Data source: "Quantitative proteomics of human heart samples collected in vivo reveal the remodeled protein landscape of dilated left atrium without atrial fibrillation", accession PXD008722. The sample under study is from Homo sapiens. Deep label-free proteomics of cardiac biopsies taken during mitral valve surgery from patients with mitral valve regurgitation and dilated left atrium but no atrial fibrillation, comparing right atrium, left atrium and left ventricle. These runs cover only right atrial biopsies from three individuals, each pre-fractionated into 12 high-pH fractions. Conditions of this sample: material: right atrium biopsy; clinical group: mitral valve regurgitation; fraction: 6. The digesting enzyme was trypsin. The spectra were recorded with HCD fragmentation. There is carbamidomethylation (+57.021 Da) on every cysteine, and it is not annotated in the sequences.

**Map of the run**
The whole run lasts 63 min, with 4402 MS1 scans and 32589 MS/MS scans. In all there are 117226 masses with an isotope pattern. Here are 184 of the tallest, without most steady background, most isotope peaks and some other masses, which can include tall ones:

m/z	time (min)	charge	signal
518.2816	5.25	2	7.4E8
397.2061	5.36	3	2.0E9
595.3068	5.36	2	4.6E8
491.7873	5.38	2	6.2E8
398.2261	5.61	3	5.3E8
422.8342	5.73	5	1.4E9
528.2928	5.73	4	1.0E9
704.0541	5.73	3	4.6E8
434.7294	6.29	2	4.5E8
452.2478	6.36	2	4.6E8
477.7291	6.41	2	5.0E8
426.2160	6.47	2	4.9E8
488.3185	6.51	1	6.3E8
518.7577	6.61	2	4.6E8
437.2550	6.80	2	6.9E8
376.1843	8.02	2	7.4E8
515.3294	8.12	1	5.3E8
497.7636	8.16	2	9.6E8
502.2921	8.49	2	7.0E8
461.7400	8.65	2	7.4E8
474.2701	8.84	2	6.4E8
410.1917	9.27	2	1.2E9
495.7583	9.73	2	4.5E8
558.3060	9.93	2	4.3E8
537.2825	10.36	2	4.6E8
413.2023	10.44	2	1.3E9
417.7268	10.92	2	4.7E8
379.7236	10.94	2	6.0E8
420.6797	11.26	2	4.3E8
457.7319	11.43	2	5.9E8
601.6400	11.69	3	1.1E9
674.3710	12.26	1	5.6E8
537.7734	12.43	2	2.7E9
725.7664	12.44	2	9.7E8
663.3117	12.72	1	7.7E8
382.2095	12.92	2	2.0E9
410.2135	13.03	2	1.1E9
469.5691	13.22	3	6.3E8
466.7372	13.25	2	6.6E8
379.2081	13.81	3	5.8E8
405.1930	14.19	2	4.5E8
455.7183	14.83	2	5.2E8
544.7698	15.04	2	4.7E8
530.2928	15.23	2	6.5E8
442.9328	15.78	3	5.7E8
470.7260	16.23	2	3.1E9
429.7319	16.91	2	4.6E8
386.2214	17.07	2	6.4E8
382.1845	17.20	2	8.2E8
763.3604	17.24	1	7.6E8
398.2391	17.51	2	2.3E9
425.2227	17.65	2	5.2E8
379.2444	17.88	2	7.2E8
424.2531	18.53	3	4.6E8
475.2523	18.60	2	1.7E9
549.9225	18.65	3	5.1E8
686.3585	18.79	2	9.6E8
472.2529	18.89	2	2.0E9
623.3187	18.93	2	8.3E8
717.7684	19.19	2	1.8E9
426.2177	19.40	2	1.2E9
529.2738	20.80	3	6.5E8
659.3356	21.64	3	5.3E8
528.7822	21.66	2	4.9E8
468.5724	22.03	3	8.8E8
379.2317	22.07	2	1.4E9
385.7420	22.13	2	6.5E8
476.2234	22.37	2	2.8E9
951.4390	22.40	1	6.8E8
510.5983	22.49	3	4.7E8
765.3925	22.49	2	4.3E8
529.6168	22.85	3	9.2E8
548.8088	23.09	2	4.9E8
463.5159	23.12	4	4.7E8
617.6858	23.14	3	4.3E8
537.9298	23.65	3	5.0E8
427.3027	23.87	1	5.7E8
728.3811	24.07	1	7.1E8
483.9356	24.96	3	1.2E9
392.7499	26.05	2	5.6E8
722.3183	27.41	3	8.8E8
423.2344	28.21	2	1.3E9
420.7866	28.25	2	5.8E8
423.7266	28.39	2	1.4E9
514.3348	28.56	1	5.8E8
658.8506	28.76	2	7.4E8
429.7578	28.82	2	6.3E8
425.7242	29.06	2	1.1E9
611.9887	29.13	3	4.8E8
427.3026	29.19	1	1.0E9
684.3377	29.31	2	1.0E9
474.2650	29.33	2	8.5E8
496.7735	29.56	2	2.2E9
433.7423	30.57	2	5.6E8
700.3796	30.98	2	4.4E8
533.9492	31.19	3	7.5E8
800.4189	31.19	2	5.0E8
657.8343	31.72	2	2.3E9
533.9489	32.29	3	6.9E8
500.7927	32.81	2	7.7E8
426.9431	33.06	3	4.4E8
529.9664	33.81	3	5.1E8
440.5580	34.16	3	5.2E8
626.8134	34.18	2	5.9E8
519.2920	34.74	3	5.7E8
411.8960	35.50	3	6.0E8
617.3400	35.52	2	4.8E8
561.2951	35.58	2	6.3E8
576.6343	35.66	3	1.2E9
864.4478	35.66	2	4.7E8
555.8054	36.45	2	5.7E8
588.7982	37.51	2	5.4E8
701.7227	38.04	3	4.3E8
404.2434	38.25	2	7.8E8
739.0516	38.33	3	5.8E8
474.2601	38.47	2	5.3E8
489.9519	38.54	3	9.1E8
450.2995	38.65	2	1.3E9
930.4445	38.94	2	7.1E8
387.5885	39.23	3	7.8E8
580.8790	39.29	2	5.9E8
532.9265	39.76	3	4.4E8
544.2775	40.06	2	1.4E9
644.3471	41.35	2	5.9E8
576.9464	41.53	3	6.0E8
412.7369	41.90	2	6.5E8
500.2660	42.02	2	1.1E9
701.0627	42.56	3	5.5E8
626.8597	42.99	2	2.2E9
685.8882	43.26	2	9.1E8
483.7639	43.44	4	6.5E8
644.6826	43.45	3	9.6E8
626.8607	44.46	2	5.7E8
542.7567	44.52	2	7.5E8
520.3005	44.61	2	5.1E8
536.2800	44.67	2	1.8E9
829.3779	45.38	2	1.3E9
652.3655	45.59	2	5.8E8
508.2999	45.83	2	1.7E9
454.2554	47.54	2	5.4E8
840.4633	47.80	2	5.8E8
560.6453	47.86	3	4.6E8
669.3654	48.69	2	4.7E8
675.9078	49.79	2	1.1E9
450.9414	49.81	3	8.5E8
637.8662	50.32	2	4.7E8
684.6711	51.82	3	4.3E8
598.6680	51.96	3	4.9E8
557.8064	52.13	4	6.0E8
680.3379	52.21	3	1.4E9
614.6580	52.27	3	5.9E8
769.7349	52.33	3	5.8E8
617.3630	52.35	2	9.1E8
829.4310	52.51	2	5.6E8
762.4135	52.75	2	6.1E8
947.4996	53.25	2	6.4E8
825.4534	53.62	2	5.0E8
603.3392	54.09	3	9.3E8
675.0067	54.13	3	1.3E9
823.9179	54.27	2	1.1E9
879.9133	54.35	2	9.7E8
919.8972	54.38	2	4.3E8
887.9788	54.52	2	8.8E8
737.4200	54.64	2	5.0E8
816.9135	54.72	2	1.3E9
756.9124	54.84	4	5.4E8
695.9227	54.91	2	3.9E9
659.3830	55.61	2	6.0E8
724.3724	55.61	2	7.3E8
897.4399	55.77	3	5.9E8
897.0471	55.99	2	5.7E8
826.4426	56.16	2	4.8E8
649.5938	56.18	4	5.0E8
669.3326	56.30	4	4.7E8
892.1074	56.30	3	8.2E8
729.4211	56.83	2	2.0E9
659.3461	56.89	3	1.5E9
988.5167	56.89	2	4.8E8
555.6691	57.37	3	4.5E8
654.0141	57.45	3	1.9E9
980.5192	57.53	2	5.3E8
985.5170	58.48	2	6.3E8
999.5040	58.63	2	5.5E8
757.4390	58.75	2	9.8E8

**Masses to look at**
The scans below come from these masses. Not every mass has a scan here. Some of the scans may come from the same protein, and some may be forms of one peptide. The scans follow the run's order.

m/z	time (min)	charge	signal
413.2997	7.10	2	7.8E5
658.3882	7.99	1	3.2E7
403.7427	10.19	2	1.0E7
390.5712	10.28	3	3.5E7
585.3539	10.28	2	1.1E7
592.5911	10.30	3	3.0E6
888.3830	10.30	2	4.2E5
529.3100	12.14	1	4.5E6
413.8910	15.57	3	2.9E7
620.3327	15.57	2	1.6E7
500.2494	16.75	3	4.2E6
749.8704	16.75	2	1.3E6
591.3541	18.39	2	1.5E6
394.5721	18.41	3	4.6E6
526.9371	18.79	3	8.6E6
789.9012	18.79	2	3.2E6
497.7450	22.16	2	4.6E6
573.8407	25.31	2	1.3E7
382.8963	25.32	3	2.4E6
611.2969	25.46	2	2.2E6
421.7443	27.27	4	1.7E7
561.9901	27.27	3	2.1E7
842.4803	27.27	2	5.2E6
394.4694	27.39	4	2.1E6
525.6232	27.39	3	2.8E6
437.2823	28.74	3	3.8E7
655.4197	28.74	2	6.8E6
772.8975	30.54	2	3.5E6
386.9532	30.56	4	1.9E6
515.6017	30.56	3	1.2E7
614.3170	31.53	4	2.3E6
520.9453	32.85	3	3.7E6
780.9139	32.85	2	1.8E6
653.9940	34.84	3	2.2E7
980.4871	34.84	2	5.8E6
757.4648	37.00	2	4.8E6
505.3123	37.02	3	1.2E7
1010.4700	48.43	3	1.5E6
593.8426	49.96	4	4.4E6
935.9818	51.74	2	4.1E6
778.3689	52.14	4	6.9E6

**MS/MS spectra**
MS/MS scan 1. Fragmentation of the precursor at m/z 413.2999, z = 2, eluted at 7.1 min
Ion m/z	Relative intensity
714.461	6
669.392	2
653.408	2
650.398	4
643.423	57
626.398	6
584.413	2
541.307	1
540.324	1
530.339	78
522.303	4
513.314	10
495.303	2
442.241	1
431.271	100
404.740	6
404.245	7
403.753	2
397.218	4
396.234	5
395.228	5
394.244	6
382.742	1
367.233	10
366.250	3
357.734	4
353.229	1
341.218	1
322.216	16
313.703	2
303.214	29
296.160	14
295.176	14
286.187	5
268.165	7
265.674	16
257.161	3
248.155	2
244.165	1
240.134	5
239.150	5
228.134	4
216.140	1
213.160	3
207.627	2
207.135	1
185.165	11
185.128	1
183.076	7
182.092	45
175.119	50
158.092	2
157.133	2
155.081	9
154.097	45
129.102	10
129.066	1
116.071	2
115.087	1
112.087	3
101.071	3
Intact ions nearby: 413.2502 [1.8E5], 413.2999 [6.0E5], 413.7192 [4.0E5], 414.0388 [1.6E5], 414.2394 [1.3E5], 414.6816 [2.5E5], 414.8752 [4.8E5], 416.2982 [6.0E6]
ID: KIVLKPK
Confidence: 0.85
Fragment assignments: y2+ (244.165), y5+ (584.413), y1-H2O+ (129.102)

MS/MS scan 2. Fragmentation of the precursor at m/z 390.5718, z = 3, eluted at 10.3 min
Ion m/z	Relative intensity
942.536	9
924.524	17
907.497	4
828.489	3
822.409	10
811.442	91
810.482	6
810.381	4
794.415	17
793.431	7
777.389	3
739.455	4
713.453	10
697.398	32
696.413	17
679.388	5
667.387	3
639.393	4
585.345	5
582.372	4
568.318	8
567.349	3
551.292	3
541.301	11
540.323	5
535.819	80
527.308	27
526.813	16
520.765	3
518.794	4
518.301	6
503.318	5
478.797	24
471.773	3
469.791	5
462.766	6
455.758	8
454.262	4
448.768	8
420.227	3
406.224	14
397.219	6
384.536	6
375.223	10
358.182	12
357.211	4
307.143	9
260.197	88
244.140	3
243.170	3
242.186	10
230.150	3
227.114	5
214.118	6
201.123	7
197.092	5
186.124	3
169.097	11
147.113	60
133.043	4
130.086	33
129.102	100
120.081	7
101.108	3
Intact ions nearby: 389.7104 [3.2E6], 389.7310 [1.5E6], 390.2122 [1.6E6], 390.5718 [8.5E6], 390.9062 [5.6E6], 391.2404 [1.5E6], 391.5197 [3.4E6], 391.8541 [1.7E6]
ID: VNSRPIKDLK
Confidence: 0.99
Fragment assignments: y1+ (147.113), y2+ (260.197), y3+ (375.223), y4+ (503.318), y6+ (713.453), y8++ (478.797), y9++ (535.819), b2+ (214.118), b6+ (667.387), b8++ (455.758), y1-H2O+ (129.102), y1-NH3+ (130.086), y2-H2O+ (242.186), y2-NH3+ (243.170), y3-H2O+ (357.211), y8-H2O++ (469.791), y9-H2O++ (526.813), y9-NH3++ (527.308), b2-NH3+ (197.092), a2+ (186.124), a6+ (639.393), int. SR (244.140), int. NSR (358.182), int. PIKDL (567.349), immonium K (101.108)

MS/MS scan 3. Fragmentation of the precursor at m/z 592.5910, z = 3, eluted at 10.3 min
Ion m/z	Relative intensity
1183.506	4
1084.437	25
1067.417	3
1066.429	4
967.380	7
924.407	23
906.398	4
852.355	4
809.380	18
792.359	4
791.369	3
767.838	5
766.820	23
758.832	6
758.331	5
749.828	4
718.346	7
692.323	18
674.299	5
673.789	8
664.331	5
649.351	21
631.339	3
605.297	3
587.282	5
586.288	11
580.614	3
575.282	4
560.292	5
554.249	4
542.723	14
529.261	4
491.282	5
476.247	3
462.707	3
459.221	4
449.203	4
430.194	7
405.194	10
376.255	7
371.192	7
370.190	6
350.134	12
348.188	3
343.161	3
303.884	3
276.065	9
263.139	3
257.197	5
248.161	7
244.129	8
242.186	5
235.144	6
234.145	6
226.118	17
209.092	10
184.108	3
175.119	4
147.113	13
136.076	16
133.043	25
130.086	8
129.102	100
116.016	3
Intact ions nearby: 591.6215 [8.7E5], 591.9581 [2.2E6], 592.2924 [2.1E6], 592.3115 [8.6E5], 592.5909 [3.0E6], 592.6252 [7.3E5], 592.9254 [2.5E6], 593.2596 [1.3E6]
ID: DKGEYVCDCGTDKTK
Confidence: 0.99
Fragment assignments: y1+ (147.113), y2+ (248.161), y3+ (376.255), y4+ (491.282), y6+ (649.351), y7+ (809.380), y7++ (405.194), y8+ (924.407), y8++ (462.707), y9+ (1084.437), y9++ (542.723), y10+ (1183.506), y11++ (673.789), y13++ (766.820), y14+++ (554.249), b2+ (244.129), b4+ (430.194), b6+ (692.323), b7+ (852.355), b8+ (967.380), y1-H2O+ (129.102), y1-NH3+ (130.086), y6-H2O+ (631.339), y7-H2O+ (791.369), y7-NH3+ (792.359), y8-H2O+ (906.398), y9-H2O+ (1066.429), y9-NH3+ (1067.417), b2-H2O+ (226.118), a6+ (664.331), int. YV-CO (235.144), int. YV (263.139), int. CD (276.065), int. GEY (350.134), int. GEYV (449.203), immonium C(cam) (133.043), immonium Y (136.076)

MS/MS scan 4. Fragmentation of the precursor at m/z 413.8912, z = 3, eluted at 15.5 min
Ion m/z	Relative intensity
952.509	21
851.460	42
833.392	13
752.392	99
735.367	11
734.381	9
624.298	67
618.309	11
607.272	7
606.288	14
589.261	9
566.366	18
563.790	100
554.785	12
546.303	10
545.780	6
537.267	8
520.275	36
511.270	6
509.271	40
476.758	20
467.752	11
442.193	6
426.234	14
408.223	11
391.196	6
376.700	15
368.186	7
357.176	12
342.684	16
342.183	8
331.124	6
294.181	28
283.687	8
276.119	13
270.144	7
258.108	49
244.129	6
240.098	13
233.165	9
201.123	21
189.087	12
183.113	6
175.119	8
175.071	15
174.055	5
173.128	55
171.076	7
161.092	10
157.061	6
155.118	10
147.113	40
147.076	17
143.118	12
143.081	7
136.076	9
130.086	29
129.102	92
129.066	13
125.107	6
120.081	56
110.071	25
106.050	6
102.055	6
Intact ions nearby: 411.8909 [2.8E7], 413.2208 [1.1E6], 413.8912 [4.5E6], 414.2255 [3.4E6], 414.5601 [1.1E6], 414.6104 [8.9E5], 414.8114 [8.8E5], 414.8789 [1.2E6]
ID: LSSTVKDTNFK
Confidence: 0.99
Fragment assignments: y1+ (147.113), y2+ (294.181), y3+ (408.223), y4+ (509.271), y5+ (624.298), y6+ (752.392), y6++ (376.700), y7+ (851.460), y7++ (426.234), y8+ (952.509), y8++ (476.758), y9++ (520.275), y10++ (563.790), b2+ (201.123), y1-H2O+ (129.102), y1-NH3+ (130.086), y3-NH3+ (391.196), y5-H2O+ (606.288), y5-NH3+ (607.272), y6-H2O+ (734.381), y6-NH3+ (735.367), y6-NH3++ (368.186), y8-H2O++ (467.752), y9-H2O++ (511.270), y10-H2O++ (554.785), b2-H2O+ (183.113), b3-H2O+ (270.144), a2+ (173.128), int. SS-CO (147.076), int. SS-H2O (157.061), int. ST-CO (161.092), int. ST-H2O (171.076), int. SS (175.071), int. ST (189.087), int. KD (244.129), int. SST-H2O (258.108), int. SST (276.119), int. DTN (331.124), immonium F (120.081)

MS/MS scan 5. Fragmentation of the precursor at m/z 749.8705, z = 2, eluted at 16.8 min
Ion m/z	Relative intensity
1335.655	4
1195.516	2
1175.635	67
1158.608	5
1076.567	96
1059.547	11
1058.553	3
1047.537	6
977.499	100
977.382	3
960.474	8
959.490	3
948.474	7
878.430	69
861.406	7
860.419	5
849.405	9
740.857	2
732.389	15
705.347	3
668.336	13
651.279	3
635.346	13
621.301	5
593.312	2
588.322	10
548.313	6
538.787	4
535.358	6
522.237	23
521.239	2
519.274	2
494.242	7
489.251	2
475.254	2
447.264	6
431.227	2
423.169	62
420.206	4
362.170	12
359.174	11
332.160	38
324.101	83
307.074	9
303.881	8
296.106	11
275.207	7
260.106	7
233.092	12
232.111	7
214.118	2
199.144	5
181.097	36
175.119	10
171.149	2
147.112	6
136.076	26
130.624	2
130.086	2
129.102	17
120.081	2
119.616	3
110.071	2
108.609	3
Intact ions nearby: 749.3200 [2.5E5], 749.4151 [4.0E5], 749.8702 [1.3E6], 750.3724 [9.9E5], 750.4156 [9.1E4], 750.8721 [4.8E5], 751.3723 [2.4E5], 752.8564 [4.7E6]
ID: YCVVVENSTGSRK
Confidence: 0.99
Fragment assignments: y1+ (147.112), y4+ (447.264), y5+ (548.313), y6+ (635.346), y8+ (878.430), y9+ (977.499), y9++ (489.251), y10+ (1076.567), y10++ (538.787), y11+ (1175.635), y11++ (588.322), y12+ (1335.655), y12++ (668.336), b2+ (324.101), b3+ (423.169), b4+ (522.237), b5+ (621.301), y1-H2O+ (129.102), y1-NH3+ (130.086), y8-H2O+ (860.419), y8-NH3+ (861.406), y9-H2O+ (959.490), y9-NH3+ (960.474), y10-H2O+ (1058.553), y10-NH3+ (1059.547), y11-NH3+ (1158.608), a2+ (296.106), a4+ (494.242), a5+ (593.312), precursor-H2O++ (740.857), int. VV-CO (171.149), int. VV (199.144), int. CV-CO (232.111), int. CV (260.106), int. CVV (359.174), immonium Y (136.076)

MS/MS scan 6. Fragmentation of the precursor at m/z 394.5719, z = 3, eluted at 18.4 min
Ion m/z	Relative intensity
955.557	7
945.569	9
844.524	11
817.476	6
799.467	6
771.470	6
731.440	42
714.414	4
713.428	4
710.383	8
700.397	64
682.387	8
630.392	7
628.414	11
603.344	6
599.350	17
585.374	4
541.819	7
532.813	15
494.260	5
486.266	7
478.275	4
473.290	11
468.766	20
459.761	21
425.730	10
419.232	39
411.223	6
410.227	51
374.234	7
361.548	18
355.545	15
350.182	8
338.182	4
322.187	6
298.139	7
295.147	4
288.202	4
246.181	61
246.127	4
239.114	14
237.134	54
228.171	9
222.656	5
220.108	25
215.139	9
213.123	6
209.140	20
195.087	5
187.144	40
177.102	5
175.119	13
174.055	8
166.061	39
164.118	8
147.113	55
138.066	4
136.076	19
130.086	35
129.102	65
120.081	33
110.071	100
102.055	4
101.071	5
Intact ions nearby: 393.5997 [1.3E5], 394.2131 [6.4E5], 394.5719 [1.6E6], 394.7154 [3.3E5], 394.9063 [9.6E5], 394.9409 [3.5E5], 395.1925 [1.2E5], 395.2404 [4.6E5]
ID: VHTLTLRDVK
Confidence: 0.99
Fragment assignments: y1+ (147.113), y2+ (246.181), y5+ (630.392), y6+ (731.440), y7+ (844.524), y8+ (945.569), y8++ (473.290), y9++ (541.819), y9+++ (361.548), b2+ (237.134), b3+ (338.182), b8++ (468.766), y1-H2O+ (129.102), y1-NH3+ (130.086), y2-H2O+ (228.171), y6-H2O+ (713.428), y6-NH3+ (714.414), y9-H2O++ (532.813), b8-H2O++ (459.761), a2+ (209.140), int. TL-CO (187.144), int. TL (215.139), int. HT (239.114), int. TLRD (486.266), immonium H (110.071)

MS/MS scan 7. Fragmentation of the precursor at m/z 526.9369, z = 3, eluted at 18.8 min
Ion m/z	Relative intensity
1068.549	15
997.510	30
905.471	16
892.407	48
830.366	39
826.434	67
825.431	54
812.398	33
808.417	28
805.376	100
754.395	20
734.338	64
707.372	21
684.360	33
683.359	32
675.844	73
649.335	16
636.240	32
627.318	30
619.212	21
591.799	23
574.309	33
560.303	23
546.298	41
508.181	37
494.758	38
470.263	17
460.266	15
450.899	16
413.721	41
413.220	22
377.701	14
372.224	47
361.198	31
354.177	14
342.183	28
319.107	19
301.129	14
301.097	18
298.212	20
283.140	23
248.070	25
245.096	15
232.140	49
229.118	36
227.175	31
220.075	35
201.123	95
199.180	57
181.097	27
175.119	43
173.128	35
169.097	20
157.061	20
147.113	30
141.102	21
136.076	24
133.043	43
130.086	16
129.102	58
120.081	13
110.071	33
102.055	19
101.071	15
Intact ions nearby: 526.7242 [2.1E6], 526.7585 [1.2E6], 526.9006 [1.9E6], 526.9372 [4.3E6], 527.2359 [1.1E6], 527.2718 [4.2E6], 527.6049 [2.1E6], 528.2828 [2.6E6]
ID: VEPANAGKYTCQIK
Confidence: 0.99
Fragment assignments: y1+ (147.113), y5+ (649.335), y6+ (812.398), y8+ (997.510), y9+ (1068.549), y10++ (591.799), y11++ (627.318), y12++ (675.844), y12+++ (450.899), b2+ (229.118), y1-H2O+ (129.102), y1-NH3+ (130.086), a2+ (201.123), int. PAN (283.140), int. PANA (354.177), immonium Q (101.071), immonium E (102.055), immonium C(cam) (133.043), immonium Y (136.076)

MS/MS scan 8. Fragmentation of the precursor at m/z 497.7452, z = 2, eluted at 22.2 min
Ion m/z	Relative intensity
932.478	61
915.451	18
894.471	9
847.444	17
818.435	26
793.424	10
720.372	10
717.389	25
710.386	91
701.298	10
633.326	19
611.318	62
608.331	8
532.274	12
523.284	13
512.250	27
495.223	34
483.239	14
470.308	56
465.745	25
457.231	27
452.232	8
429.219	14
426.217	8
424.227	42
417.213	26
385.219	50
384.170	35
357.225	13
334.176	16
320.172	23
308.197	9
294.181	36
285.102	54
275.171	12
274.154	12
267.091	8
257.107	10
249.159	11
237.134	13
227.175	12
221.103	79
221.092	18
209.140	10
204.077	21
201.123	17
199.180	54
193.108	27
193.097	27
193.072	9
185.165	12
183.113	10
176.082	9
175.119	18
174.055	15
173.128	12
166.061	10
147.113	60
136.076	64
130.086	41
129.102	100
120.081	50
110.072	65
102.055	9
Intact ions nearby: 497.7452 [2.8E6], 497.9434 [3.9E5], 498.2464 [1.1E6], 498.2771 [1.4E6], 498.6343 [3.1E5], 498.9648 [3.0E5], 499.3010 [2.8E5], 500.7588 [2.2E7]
ID: M[+15.9949]HVVW[+31.9898]FK
Confidence: 0.90
Fragment assignments: y1+ (147.113), y2+ (294.181), y3+ (512.250), y4+ (611.318), y5+ (710.386), y6+ (847.444), y6++ (424.227), b2+ (285.102), b3+ (384.170), b4+ (483.239), y1-H2O+ (129.102), y1-NH3+ (130.086), y3-NH3+ (495.223), b2-CH4SO+ (221.103), b2-H2O+ (267.091), b3-CH4SO+ (320.172), a2+ (257.107), precursor-CH4SO++ (465.745), int. VVW[+31.9898] (417.213), immonium H (110.072), immonium F (120.081)

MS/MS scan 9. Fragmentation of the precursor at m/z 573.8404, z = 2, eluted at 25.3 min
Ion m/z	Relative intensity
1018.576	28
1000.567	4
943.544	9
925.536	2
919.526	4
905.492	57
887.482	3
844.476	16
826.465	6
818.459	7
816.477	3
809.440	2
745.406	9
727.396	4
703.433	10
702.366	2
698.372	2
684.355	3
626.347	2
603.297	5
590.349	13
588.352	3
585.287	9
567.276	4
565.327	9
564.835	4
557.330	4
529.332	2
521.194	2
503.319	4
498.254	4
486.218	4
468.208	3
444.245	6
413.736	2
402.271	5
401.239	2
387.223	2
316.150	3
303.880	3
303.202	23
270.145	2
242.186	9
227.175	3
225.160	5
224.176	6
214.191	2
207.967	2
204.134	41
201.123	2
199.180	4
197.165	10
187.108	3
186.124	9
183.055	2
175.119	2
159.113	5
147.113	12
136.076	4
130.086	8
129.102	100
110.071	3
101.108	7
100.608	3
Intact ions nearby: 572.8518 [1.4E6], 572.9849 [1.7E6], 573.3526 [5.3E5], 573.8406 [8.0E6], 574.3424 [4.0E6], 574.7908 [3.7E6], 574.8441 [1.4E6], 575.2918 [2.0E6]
ID: KLSDISTVVGK
Confidence: 0.99
Fragment assignments: y1+ (147.113), y2+ (204.134), y3+ (303.202), y4+ (402.271), y5+ (503.319), y6+ (590.349), y7+ (703.433), y8+ (818.459), y9+ (905.492), y10+ (1018.576), b2+ (242.186), b4+ (444.245), b5+ (557.330), b7+ (745.406), b8+ (844.476), b9+ (943.544), b10+ (1000.567), y1-H2O+ (129.102), y1-NH3+ (130.086), y2-H2O+ (186.124), y2-NH3+ (187.108), y9-H2O+ (887.482), b2-H2O+ (224.176), b2-NH3+ (225.160), b6-H2O+ (626.347), b7-H2O+ (727.396), b8-H2O+ (826.465), b8-H2O++ (413.736), b9-H2O+ (925.536), a1+ (101.108), a2+ (214.191), a5+ (529.332), a8+ (816.477), precursor-H2O++ (564.835), precursor-NH3++ (565.327), int. LS (201.123), int. LSD (316.150), int. STVV (387.223), int. ISTV (401.239)

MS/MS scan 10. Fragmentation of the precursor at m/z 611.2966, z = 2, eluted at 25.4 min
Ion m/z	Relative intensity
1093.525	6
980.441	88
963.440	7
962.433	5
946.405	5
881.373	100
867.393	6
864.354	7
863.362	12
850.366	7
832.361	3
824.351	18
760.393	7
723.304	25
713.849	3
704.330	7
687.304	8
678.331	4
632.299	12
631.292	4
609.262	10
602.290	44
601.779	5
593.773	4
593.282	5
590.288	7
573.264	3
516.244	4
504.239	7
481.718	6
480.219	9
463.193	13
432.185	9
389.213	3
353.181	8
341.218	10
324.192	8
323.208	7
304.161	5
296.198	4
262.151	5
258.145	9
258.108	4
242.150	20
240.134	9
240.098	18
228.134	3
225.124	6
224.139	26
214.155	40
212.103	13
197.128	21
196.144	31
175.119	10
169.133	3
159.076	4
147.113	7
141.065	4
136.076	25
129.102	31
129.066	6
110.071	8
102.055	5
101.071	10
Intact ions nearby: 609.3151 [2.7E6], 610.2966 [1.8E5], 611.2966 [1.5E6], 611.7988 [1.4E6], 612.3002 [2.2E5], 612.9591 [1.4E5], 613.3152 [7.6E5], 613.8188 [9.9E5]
ID: QLVGTNEW[+31.9898]SR
Confidence: 0.90
Fragment assignments: y1+ (175.119), y2+ (262.151), y3+ (480.219), y4+ (609.262), y5+ (723.304), y6+ (824.351), y7+ (881.373), y8+ (980.441), y9+ (1093.525), b2+ (242.150), b3+ (341.218), y3-NH3+ (463.193), y7-H2O+ (863.362), y7-NH3+ (864.354), y7-H2O++ (432.185), y8-H2O+ (962.433), y8-H2O++ (481.718), b2-H2O+ (224.139), b2-NH3+ (225.124), b3-H2O+ (323.208), b3-NH3+ (324.192), a1+ (101.071), a2+ (214.155), precursor-H2O++ (602.290), int. GT-H2O (141.065), int. GT (159.076), int. VGT-H2O (240.134), int. VGT (258.145), immonium E (102.055)

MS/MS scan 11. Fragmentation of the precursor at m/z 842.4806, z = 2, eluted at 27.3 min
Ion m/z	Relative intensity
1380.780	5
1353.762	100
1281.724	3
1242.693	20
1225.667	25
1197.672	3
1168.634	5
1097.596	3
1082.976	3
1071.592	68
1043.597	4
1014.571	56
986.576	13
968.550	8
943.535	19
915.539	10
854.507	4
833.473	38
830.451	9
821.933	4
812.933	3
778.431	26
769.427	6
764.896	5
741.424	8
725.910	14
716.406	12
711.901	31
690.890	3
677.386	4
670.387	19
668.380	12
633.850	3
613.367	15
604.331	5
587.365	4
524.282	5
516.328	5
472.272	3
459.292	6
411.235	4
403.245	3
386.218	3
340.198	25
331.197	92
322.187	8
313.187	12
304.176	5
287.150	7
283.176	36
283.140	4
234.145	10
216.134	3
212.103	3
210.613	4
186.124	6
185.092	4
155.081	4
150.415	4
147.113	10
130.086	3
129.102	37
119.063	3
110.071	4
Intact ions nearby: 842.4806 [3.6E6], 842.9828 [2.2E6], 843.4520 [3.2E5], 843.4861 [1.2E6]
ID: FRVLAENLAGPGKPSK
Confidence: 0.99
Fragment assignments: y1+ (147.113), y2+ (234.145), y3+ (331.197), y4+ (459.292), y6+ (613.367), y7+ (670.387), y8+ (741.424), y9+ (854.507), y10+ (968.550), y11+ (1097.596), y13+ (1281.724), y14+ (1380.780), y14++ (690.890), b2+ (304.176), b3+ (403.245), b4+ (516.328), b5+ (587.365), b6+ (716.406), b7+ (830.451), b8+ (943.535), b8++ (472.272), b9+ (1014.571), b10+ (1071.592), b12+ (1225.667), b13+ (1353.762), b13++ (677.386), b14++ (725.910), b15++ (769.427), y1-H2O+ (129.102), y1-NH3+ (130.086), y2-H2O+ (216.134), y3-H2O+ (313.187), b2-NH3+ (287.150), b3-NH3+ (386.218), b12-H2O++ (604.331), b13-H2O++ (668.380), a8+ (915.539), a9+ (986.576), a10+ (1043.597), a12+ (1197.672), precursor-H2O++ (833.473), int. GP (155.081), int. PS (185.092), int. GK (186.124), int. GPG (212.103), int. AGPG (283.140), int. PGK (283.176), int. GPGK (340.198)

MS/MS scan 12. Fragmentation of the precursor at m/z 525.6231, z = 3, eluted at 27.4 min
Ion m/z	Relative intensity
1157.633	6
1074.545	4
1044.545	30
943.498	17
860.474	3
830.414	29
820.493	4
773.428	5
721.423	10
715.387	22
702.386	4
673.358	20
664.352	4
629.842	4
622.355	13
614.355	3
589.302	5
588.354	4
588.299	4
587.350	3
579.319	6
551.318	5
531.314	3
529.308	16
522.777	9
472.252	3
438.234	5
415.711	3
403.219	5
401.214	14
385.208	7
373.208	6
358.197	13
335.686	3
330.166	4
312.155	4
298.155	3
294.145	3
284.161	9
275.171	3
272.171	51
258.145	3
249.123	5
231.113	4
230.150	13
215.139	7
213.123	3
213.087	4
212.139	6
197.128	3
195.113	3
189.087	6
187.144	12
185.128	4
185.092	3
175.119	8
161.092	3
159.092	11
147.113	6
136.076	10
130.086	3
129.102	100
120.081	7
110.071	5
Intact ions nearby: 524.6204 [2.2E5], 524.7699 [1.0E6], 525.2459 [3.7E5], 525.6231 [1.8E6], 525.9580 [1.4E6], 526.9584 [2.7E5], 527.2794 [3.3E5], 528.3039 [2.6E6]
ID: TKSTITLDWKEPR
Confidence: 0.98
Fragment assignments: y1+ (175.119), y2+ (272.171), y3+ (401.214), y4+ (529.308), y5+ (715.387), y5++ (358.197), y6+ (830.414), y6++ (415.711), y7+ (943.498), y7++ (472.252), y8+ (1044.545), y8++ (522.777), y9+ (1157.633), y9++ (579.319), y10++ (629.842), y11++ (673.358), b2+ (230.150), b5+ (531.314), b8+ (860.474), y11-H2O++ (664.352), b2-H2O+ (212.139), b2-NH3+ (213.123), b6-H2O+ (614.355), int. ST-CO (161.092), int. TI-CO (187.144), int. ST (189.087), int. TI-H2O (197.128), int. TI (215.139), int. KE (258.145), int. TLD-H2O (312.155), int. TLD (330.166), int. STIT (403.219)

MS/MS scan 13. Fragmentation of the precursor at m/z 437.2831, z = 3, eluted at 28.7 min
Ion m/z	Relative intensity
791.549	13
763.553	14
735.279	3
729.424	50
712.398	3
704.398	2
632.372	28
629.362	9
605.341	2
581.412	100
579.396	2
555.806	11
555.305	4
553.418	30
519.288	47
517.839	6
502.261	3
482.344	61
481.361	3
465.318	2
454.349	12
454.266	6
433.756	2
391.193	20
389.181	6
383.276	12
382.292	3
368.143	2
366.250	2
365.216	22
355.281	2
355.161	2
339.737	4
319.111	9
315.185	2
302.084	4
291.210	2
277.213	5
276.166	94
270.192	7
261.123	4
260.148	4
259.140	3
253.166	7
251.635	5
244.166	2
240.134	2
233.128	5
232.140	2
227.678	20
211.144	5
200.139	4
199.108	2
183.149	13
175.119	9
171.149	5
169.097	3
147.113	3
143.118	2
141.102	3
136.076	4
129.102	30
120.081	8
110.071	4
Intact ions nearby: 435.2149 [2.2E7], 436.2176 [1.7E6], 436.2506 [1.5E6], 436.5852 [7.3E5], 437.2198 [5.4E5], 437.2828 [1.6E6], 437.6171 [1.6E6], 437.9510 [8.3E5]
ID: LRIVVPLKDTR
Confidence: 0.99
Fragment assignments: y1+ (175.119), y2+ (276.166), y3+ (391.193), y4+ (519.288), y4++ (260.148), y5+ (632.372), y6+ (729.424), y6++ (365.216), b2+ (270.192), b3+ (383.276), b4+ (482.344), b5+ (581.412), b5++ (291.210), b6++ (339.737), b7+ (791.549), b9++ (517.839), y2-NH3+ (259.140), y4-NH3+ (502.261), y4-NH3++ (251.635), y6-NH3+ (712.398), b2-NH3+ (253.166), b3-NH3+ (366.250), b4-NH3+ (465.318), a3+ (355.281), a4+ (454.349), a5+ (553.418), a7+ (763.553), int. PL-CO (183.149), int. PL (211.144), int. PLKD (454.266)

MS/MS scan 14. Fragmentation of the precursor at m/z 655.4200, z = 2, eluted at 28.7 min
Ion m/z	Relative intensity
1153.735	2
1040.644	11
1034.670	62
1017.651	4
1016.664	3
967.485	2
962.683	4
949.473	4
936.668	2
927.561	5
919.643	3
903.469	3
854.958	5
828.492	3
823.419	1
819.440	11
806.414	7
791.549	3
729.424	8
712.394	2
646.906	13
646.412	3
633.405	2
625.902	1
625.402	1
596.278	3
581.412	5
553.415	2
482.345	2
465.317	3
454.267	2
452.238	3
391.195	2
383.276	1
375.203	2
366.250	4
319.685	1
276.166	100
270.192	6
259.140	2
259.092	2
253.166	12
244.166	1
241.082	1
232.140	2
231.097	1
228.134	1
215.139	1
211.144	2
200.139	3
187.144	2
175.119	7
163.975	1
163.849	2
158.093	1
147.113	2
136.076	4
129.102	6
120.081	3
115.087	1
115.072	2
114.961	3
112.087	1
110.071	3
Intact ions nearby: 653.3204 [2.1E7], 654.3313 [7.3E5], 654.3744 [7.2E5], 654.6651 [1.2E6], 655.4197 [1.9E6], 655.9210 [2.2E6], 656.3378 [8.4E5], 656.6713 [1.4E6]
The same neutral mass as scan 13, at another charge and at about the same time. Shared peaks include scan 13's b3+, b4+, b5+, b7+, y1+, y2+, y3+ and y6+.
ID: LRIVVPLKDTR
Confidence: 0.99
Fragment assignments: y1+ (175.119), y2+ (276.166), y3+ (391.195), y6+ (729.424), y7+ (828.492), y8+ (927.561), y9+ (1040.644), b2+ (270.192), b3+ (383.276), b4+ (482.345), b5+ (581.412), b7+ (791.549), b8+ (919.643), b9+ (1034.670), y1-NH3+ (158.093), y2-NH3+ (259.140), y6-NH3+ (712.394), b2-NH3+ (253.166), b3-NH3+ (366.250), b4-NH3+ (465.317), b9-H2O+ (1016.664), b9-NH3+ (1017.651), a5+ (553.415), precursor-H2O++ (646.412), precursor-NH3++ (646.906), int. PL (211.144), int. PLKD (454.267), immonium R-NH3 (112.087)

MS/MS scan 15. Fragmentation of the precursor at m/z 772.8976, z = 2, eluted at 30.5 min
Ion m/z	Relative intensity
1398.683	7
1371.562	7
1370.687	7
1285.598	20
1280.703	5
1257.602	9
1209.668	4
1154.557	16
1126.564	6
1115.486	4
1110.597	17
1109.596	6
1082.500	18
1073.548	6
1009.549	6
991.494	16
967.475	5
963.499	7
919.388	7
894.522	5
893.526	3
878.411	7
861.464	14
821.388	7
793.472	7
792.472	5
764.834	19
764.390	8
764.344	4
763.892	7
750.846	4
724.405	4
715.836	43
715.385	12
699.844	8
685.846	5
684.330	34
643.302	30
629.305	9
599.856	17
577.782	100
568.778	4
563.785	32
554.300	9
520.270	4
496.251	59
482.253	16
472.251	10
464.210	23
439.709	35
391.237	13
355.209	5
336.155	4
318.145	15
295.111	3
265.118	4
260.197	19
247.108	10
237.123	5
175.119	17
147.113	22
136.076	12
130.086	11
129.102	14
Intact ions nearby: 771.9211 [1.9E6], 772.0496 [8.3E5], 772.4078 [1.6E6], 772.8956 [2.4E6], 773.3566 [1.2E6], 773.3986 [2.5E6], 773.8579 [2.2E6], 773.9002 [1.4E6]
ID: DSLRPDHGLYMIK
Confidence: 0.99
Fragment assignments: y1+ (147.113), y2+ (260.197), y3+ (391.237), y4+ (554.300), y6+ (724.405), y7+ (861.464), y9+ (1073.548), y12++ (715.385), b4+ (472.251), b6+ (684.330), b7+ (821.388), b8+ (878.411), b8++ (439.709), b9+ (991.494), b9++ (496.251), b10+ (1154.557), b10++ (577.782), b11+ (1285.598), b11++ (643.302), b12+ (1398.683), b12++ (699.844), y1-H2O+ (129.102), y1-NH3+ (130.086), b10-H2O++ (568.778), a9+ (963.499), a10+ (1126.564), a11+ (1257.602), a12+ (1370.687), precursor-H2O++ (763.892), precursor-NH3++ (764.390), int. YM (295.111), immonium Y (136.076)
Likely interfering peptide: DGGALGRGPWDSSDR/2 at m/z 773.36, with y1+ (175.119), y4+ (464.210), y8+ (919.388), b10+ (967.475), b11+ (1082.500)

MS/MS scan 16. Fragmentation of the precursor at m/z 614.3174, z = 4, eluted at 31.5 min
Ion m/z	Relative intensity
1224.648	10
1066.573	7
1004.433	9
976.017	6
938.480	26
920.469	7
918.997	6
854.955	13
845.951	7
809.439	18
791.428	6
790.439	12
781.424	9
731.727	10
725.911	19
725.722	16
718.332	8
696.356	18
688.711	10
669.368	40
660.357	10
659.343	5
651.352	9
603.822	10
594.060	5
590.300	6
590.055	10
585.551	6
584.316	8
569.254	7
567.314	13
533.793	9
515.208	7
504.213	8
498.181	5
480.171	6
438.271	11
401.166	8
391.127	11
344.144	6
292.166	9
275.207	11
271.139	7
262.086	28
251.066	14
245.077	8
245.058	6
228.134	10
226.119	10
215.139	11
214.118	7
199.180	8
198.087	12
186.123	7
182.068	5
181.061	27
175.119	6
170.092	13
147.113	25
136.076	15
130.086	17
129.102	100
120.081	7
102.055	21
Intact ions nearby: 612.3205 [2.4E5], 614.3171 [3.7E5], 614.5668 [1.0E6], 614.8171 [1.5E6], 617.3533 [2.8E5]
ID: no confident match

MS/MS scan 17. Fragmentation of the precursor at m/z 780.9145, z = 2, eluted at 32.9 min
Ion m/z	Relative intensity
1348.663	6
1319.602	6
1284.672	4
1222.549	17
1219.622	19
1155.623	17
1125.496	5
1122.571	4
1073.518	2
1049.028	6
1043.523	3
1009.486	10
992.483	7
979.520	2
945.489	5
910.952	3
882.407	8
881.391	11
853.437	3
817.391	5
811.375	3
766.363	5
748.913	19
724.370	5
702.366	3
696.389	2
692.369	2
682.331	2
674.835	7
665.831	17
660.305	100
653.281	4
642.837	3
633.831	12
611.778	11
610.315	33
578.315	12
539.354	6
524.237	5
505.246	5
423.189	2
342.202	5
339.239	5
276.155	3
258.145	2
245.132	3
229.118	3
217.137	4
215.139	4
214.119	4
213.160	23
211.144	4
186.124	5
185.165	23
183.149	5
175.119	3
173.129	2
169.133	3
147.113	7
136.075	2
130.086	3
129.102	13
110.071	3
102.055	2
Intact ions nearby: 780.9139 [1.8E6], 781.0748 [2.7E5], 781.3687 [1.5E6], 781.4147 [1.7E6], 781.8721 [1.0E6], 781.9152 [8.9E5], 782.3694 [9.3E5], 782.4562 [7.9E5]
ID: IVEPLKDIETM[+15.9949]EK
Confidence: 0.99
Fragment assignments: y1+ (147.113), y2+ (276.155), y3+ (423.189), y4+ (524.237), y5+ (653.281), y6+ (766.363), y7+ (881.391), y8+ (1009.486), y8++ (505.246), y9+ (1122.571), y10+ (1219.622), y10++ (610.315), y11+ (1348.663), y11++ (674.835), y12++ (724.370), b2+ (213.160), b3+ (342.202), y1-H2O+ (129.102), y1-NH3+ (130.086), y2-H2O+ (258.145), y6-CH4SO+ (702.366), y7-CH4SO+ (817.391), y8-CH4SO+ (945.489), y10-CH4SO+ (1155.623), y10-CH4SO++ (578.315), y11-CH4SO+ (1284.672), y11-CH4SO++ (642.837), y11-H2O++ (665.831), y12-CH4SO++ (692.369), a2+ (185.165), precursor-CH4SO++ (748.913), int. PLK (339.239), int. PLKDIE (696.389), immonium E (102.055)
Likely interfering peptide: ELPPDQAEYCIAR/2 at m/z 781.37, with y1+ (175.119), y5+ (682.331), y6+ (811.375), y7+ (882.407), y9+ (1125.496), y10+ (1222.549), y11+ (1319.602)

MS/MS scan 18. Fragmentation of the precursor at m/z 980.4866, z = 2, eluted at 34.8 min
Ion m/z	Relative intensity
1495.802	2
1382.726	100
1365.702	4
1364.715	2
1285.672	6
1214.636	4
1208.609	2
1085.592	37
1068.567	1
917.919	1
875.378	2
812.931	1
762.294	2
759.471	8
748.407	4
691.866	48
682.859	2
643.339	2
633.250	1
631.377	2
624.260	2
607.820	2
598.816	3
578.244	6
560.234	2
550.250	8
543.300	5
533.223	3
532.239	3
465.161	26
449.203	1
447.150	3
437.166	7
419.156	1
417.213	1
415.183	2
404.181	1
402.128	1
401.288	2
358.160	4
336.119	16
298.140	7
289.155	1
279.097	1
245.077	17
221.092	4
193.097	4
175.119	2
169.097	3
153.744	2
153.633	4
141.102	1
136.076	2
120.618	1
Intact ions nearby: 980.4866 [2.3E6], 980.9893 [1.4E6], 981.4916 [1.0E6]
ID: GYDEIPAEPNDKTEILR
Confidence: 0.99
Fragment assignments: y1+ (175.119), y3+ (401.288), y5+ (631.377), y6+ (759.471), y9+ (1085.592), y9++ (543.300), y10+ (1214.636), y10++ (607.820), y11+ (1285.672), y11++ (643.339), y12+ (1382.726), y12++ (691.866), y13+ (1495.802), y13++ (748.407), y14++ (812.931), b2+ (221.092), b3+ (336.119), b4+ (465.161), b5+ (578.244), b8+ (875.378), y9-NH3+ (1068.567), y10-H2O++ (598.816), y12-H2O+ (1364.715), y12-NH3+ (1365.702), y12-H2O++ (682.859), b4-H2O+ (447.150), b5-H2O+ (560.234), a2+ (193.097), a4+ (437.166), a5+ (550.250), int. PA-CO (141.102), int. PA (169.097), int. DE (245.077), int. YD (279.097), int. PAE (298.140), int. DEI (358.160), int. PAEPND (624.260), immonium Y (136.076)

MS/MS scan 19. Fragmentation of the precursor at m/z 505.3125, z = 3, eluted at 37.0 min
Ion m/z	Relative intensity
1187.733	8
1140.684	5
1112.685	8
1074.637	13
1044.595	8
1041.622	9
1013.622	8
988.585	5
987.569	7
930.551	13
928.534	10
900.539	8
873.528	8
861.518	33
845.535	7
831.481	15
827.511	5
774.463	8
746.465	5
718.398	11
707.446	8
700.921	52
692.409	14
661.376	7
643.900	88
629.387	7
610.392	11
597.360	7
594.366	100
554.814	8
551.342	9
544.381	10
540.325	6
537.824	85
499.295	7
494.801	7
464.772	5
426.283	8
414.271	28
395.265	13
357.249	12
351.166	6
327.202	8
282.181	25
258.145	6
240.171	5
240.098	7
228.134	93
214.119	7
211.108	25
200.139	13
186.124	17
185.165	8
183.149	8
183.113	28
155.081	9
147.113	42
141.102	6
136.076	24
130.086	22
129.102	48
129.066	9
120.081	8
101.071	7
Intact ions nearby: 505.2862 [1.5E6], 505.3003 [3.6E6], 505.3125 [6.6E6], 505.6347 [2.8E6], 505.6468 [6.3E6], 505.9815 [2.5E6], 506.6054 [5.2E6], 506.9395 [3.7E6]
ID: LNVLGRPGPPVGPIK
Confidence: 0.99
Fragment assignments: y1+ (147.113), y3+ (357.249), y4+ (414.271), y6+ (610.392), y7+ (707.446), y9+ (861.518), y11+ (1074.637), y11++ (537.824), y12+ (1187.733), y12++ (594.366), y13++ (643.900), y14++ (700.921), b2+ (228.134), b3+ (327.202), y1-H2O+ (129.102), y1-NH3+ (130.086), y14-NH3++ (692.409), b2-NH3+ (211.108), a2+ (200.139), int. PG (155.081), int. NV-CO (186.124), int. NV (214.119), int. VLGR (426.283)

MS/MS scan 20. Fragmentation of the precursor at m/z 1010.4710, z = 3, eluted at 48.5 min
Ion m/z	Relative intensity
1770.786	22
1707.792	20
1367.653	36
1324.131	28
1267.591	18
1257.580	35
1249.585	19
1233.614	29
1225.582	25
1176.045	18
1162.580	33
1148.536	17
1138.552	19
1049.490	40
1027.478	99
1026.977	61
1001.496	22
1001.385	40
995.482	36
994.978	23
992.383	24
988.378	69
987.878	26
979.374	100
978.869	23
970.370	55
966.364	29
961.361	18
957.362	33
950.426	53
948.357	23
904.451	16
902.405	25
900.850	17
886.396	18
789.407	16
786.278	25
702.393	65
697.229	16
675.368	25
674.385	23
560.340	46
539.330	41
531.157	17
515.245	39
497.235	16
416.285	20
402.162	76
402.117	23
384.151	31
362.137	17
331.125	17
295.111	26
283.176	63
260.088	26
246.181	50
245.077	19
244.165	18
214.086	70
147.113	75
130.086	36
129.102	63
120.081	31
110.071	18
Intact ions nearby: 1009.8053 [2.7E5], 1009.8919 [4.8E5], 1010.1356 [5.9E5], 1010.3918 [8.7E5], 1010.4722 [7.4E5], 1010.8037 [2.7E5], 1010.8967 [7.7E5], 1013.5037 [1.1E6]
ID: FM[+15.9949]SPLEDQTVKEGETATFVCELSHEK as its M+1 isotope
Confidence: 0.60
Fragment assignments: y1+ (147.113), y7+ (902.405), y9+ (1148.536), y10+ (1249.585), y23++ (1324.131), y24++ (1367.653), b2+ (295.111), y1-H2O+ (129.102), y1-NH3+ (130.086), immonium H (110.071), immonium F (120.081)

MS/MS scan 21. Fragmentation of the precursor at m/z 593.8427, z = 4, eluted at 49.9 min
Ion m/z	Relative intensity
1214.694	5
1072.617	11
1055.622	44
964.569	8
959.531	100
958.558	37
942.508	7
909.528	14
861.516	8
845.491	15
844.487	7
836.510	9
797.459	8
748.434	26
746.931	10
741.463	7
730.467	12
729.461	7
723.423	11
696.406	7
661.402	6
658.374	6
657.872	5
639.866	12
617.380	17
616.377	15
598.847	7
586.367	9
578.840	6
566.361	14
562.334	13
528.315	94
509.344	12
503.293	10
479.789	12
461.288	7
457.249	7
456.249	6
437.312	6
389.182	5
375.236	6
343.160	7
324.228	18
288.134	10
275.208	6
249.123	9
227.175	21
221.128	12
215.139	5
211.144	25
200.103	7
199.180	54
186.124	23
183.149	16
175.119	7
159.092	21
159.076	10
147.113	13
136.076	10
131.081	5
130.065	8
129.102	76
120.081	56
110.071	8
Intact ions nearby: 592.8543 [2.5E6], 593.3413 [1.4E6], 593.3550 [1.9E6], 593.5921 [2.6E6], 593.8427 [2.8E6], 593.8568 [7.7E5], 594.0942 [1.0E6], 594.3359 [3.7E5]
ID: GKPLILEGTFTGTPPISVTWKK as its M+2 isotope
Confidence: 0.99
Fragment assignments: y1+ (147.113), y2+ (275.208), y3+ (461.288), y4+ (562.334), y5+ (661.402), y6+ (748.434), y7+ (861.516), y8++ (479.789), y9+ (1055.622), y9++ (528.315), y10++ (578.840), y12++ (657.872), b2+ (186.124), b5+ (509.344), y1-H2O+ (129.102), y7-NH3+ (844.487), int. GT-CO (131.081), int. GT (159.076), int. PL-CO (183.149), int. LI-CO (199.180), int. PL (211.144), int. TF-CO (221.128), int. LI (227.175), int. TF (249.123), int. TW (288.134), int. PLI (324.228), int. PLIL (437.312), immonium F (120.081), immonium W (159.092), y12++ M+1 (658.374), y7-NH3+ M+1 (845.491)

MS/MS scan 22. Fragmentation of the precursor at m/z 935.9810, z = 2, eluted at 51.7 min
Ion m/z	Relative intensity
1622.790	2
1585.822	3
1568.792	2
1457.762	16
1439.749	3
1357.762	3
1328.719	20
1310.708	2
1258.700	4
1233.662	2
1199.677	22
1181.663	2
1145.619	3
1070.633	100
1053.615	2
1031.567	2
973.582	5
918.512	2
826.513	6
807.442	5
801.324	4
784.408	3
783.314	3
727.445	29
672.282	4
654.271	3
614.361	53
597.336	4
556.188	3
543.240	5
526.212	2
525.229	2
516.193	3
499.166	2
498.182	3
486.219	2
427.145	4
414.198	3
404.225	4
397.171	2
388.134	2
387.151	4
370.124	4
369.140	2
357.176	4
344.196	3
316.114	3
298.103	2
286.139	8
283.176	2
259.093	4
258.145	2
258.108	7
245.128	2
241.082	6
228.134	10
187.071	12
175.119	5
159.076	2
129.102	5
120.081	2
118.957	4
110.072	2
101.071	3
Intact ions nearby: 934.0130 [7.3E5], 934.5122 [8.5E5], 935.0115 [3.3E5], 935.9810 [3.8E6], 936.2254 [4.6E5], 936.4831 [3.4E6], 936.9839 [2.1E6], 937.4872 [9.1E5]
ID: GEVQEEEPFVLPLTQR
Confidence: 0.99
Fragment assignments: y1+ (175.119), y3+ (404.225), y5+ (614.361), y6+ (727.445), y7+ (826.513), y8+ (973.582), y9+ (1070.633), y10+ (1199.677), y11+ (1328.719), y12+ (1457.762), y13+ (1585.822), b2+ (187.071), b3+ (286.139), b4+ (414.198), b5+ (543.240), b6+ (672.282), b7+ (801.324), b14+ (1568.792), y5-NH3+ (597.336), y9-NH3+ (1053.615), y10-H2O+ (1181.663), y11-H2O+ (1310.708), y12-H2O+ (1439.749), y13-H2O++ (784.408), b4-NH3+ (397.171), b5-H2O+ (525.229), b5-NH3+ (526.212), b6-H2O+ (654.271), b7-H2O+ (783.314), a2+ (159.076), a3+ (258.145), int. VQ (228.134), int. EE-H2O (241.082), int. PF (245.128), int. QE (258.108), int. EE (259.093), int. PFV (344.196), int. EVQ (357.176), int. QEE-H2O (369.140), int. EEE-H2O (370.124), int. QEE (387.151), int. EEE (388.134), int. EVQE (486.219), int. QEEE (516.193), immonium Q (101.071), immonium F (120.081)

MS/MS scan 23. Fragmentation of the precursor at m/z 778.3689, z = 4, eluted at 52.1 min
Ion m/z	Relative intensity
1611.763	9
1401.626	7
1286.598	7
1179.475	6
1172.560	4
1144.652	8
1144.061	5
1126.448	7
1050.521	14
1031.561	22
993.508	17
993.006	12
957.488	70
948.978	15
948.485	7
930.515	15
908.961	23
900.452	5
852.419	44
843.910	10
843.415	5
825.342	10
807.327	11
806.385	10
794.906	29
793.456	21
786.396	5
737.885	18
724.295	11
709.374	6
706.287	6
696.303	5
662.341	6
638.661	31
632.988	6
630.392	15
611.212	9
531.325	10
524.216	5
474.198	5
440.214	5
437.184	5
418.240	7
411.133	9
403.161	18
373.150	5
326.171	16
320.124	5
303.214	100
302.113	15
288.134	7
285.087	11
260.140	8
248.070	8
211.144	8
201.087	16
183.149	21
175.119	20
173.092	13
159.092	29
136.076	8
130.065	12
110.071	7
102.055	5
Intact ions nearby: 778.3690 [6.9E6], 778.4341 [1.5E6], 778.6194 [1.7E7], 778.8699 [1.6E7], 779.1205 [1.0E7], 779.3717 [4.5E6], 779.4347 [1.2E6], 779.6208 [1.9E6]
ID: AESCYLTWDAPLDNGGSEITHYVIDKR
Confidence: 0.99
Fragment assignments: y1+ (175.119), y2+ (303.214), y3+ (418.240), y4+ (531.325), y5+ (630.392), y6+ (793.456), y7+ (930.515), y8+ (1031.561), y9+ (1144.652), y12++ (709.374), y13++ (737.885), y14++ (794.906), y15++ (852.419), y16++ (908.961), y17++ (957.488), y17+++ (638.661), y18++ (993.006), y18+++ (662.341), y19++ (1050.521), b2+ (201.087), b5+ (611.212), b6+ (724.295), b7+ (825.342), b9+ (1126.448), y14-NH3++ (786.396), y15-H2O++ (843.415), y15-NH3++ (843.910), y16-NH3++ (900.452), y17-H2O++ (948.485), y17-NH3++ (948.978), b6-H2O+ (706.287), b7-H2O+ (807.327), b10-H2O+ (1179.475), a2+ (173.092), a6+ (696.303), int. PL-CO (183.149), int. PL (211.144), int. SC (248.070), int. TW-CO (260.140), int. TW (288.134), int. WD (302.113), int. PLD (326.171), int. WDA (373.150), int. TWD (403.161), int. SCY (411.133), int. CYL (437.184), int. PLDN (440.214), int. TWDA (474.198), int. SCYL (524.216), immonium E (102.055), immonium H (110.071), immonium Y (136.076), immonium W (159.092), y18++ M+1 (993.508)

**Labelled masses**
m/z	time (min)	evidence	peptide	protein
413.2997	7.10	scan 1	KIVLKPK	TTN
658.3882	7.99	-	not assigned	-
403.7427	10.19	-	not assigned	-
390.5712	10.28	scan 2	VNSRPIKDLK	TTN
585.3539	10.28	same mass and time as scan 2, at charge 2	VNSRPIKDLK	TTN
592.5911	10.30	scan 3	DKGEYVCDCGTDKTK	TTN
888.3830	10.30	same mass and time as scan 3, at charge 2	DKGEYVCDCGTDKTK	TTN
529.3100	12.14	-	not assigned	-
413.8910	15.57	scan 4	LSSTVKDTNFK	TTN
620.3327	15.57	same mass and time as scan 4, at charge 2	LSSTVKDTNFK	TTN
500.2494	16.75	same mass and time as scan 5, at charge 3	YCVVVENSTGSRK	TTN
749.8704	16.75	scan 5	YCVVVENSTGSRK	TTN
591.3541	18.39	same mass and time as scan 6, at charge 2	VHTLTLRDVK	TTN
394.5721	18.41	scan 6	VHTLTLRDVK	TTN
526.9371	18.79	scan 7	VEPANAGKYTCQIK	TTN
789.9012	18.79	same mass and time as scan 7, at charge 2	VEPANAGKYTCQIK	TTN
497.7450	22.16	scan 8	M[+15.9949]HVVW[+31.9898]FK	TTN
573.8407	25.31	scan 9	KLSDISTVVGK	TTN
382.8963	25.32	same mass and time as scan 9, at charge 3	KLSDISTVVGK	TTN
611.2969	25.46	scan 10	QLVGTNEW[+31.9898]SR	TTN
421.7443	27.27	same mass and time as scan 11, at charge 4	FRVLAENLAGPGKPSK	TTN
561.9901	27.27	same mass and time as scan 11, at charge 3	FRVLAENLAGPGKPSK	TTN
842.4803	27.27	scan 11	FRVLAENLAGPGKPSK	TTN
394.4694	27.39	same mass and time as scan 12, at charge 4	TKSTITLDWKEPR	TTN
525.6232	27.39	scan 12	TKSTITLDWKEPR	TTN
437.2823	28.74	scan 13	LRIVVPLKDTR	TTN
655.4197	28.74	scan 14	LRIVVPLKDTR	TTN
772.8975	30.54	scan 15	DSLRPDHGLYMIK	TTN
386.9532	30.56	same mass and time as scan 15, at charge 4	DSLRPDHGLYMIK	TTN
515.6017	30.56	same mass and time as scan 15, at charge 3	DSLRPDHGLYMIK	TTN
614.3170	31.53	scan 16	not assigned	-
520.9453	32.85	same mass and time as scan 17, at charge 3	IVEPLKDIETM[+15.9949]EK	TTN
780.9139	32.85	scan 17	IVEPLKDIETM[+15.9949]EK	TTN
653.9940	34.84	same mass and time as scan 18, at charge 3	GYDEIPAEPNDKTEILR	TTN
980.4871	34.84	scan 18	GYDEIPAEPNDKTEILR	TTN
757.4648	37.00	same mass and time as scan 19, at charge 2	LNVLGRPGPPVGPIK	TTN
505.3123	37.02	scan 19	LNVLGRPGPPVGPIK	TTN
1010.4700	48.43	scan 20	FM[+15.9949]SPLEDQTVKEGETATFVCELSHEK as its M+1 isotope (uncertain)	TTN, if the peptide is right
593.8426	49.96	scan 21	GKPLILEGTFTGTPPISVTWKK as its M+2 isotope	TTN
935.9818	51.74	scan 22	GEVQEEEPFVLPLTQR	TTN
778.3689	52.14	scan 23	AESCYLTWDAPLDNGGSEITHYVIDKR	TTN

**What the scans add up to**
- Scans 1, 2, 3, 4, 5, 6, 7, 8, 9, 10, 11, 12, 13, 14, 15, 17, 18, 19, 21, 22 and 23: 20 peptides of Titin (TTN, Q8WZ42). These scans cover residues 8424-8434, 8482-8495, 8809-8830, 10488-10494, 12268-12284, 12529-12535, 12654-12668, 13176-13185, 13567-13577, 13663-13675, 14760-14770, 14882-14897, 15261-15270, 15665-15680, 15697-15709, 15968-15977, 16234-16246, 16438-16464, 17138-17152 and 17816-17828 of its 34350 residues. Scan 20 may belong here too.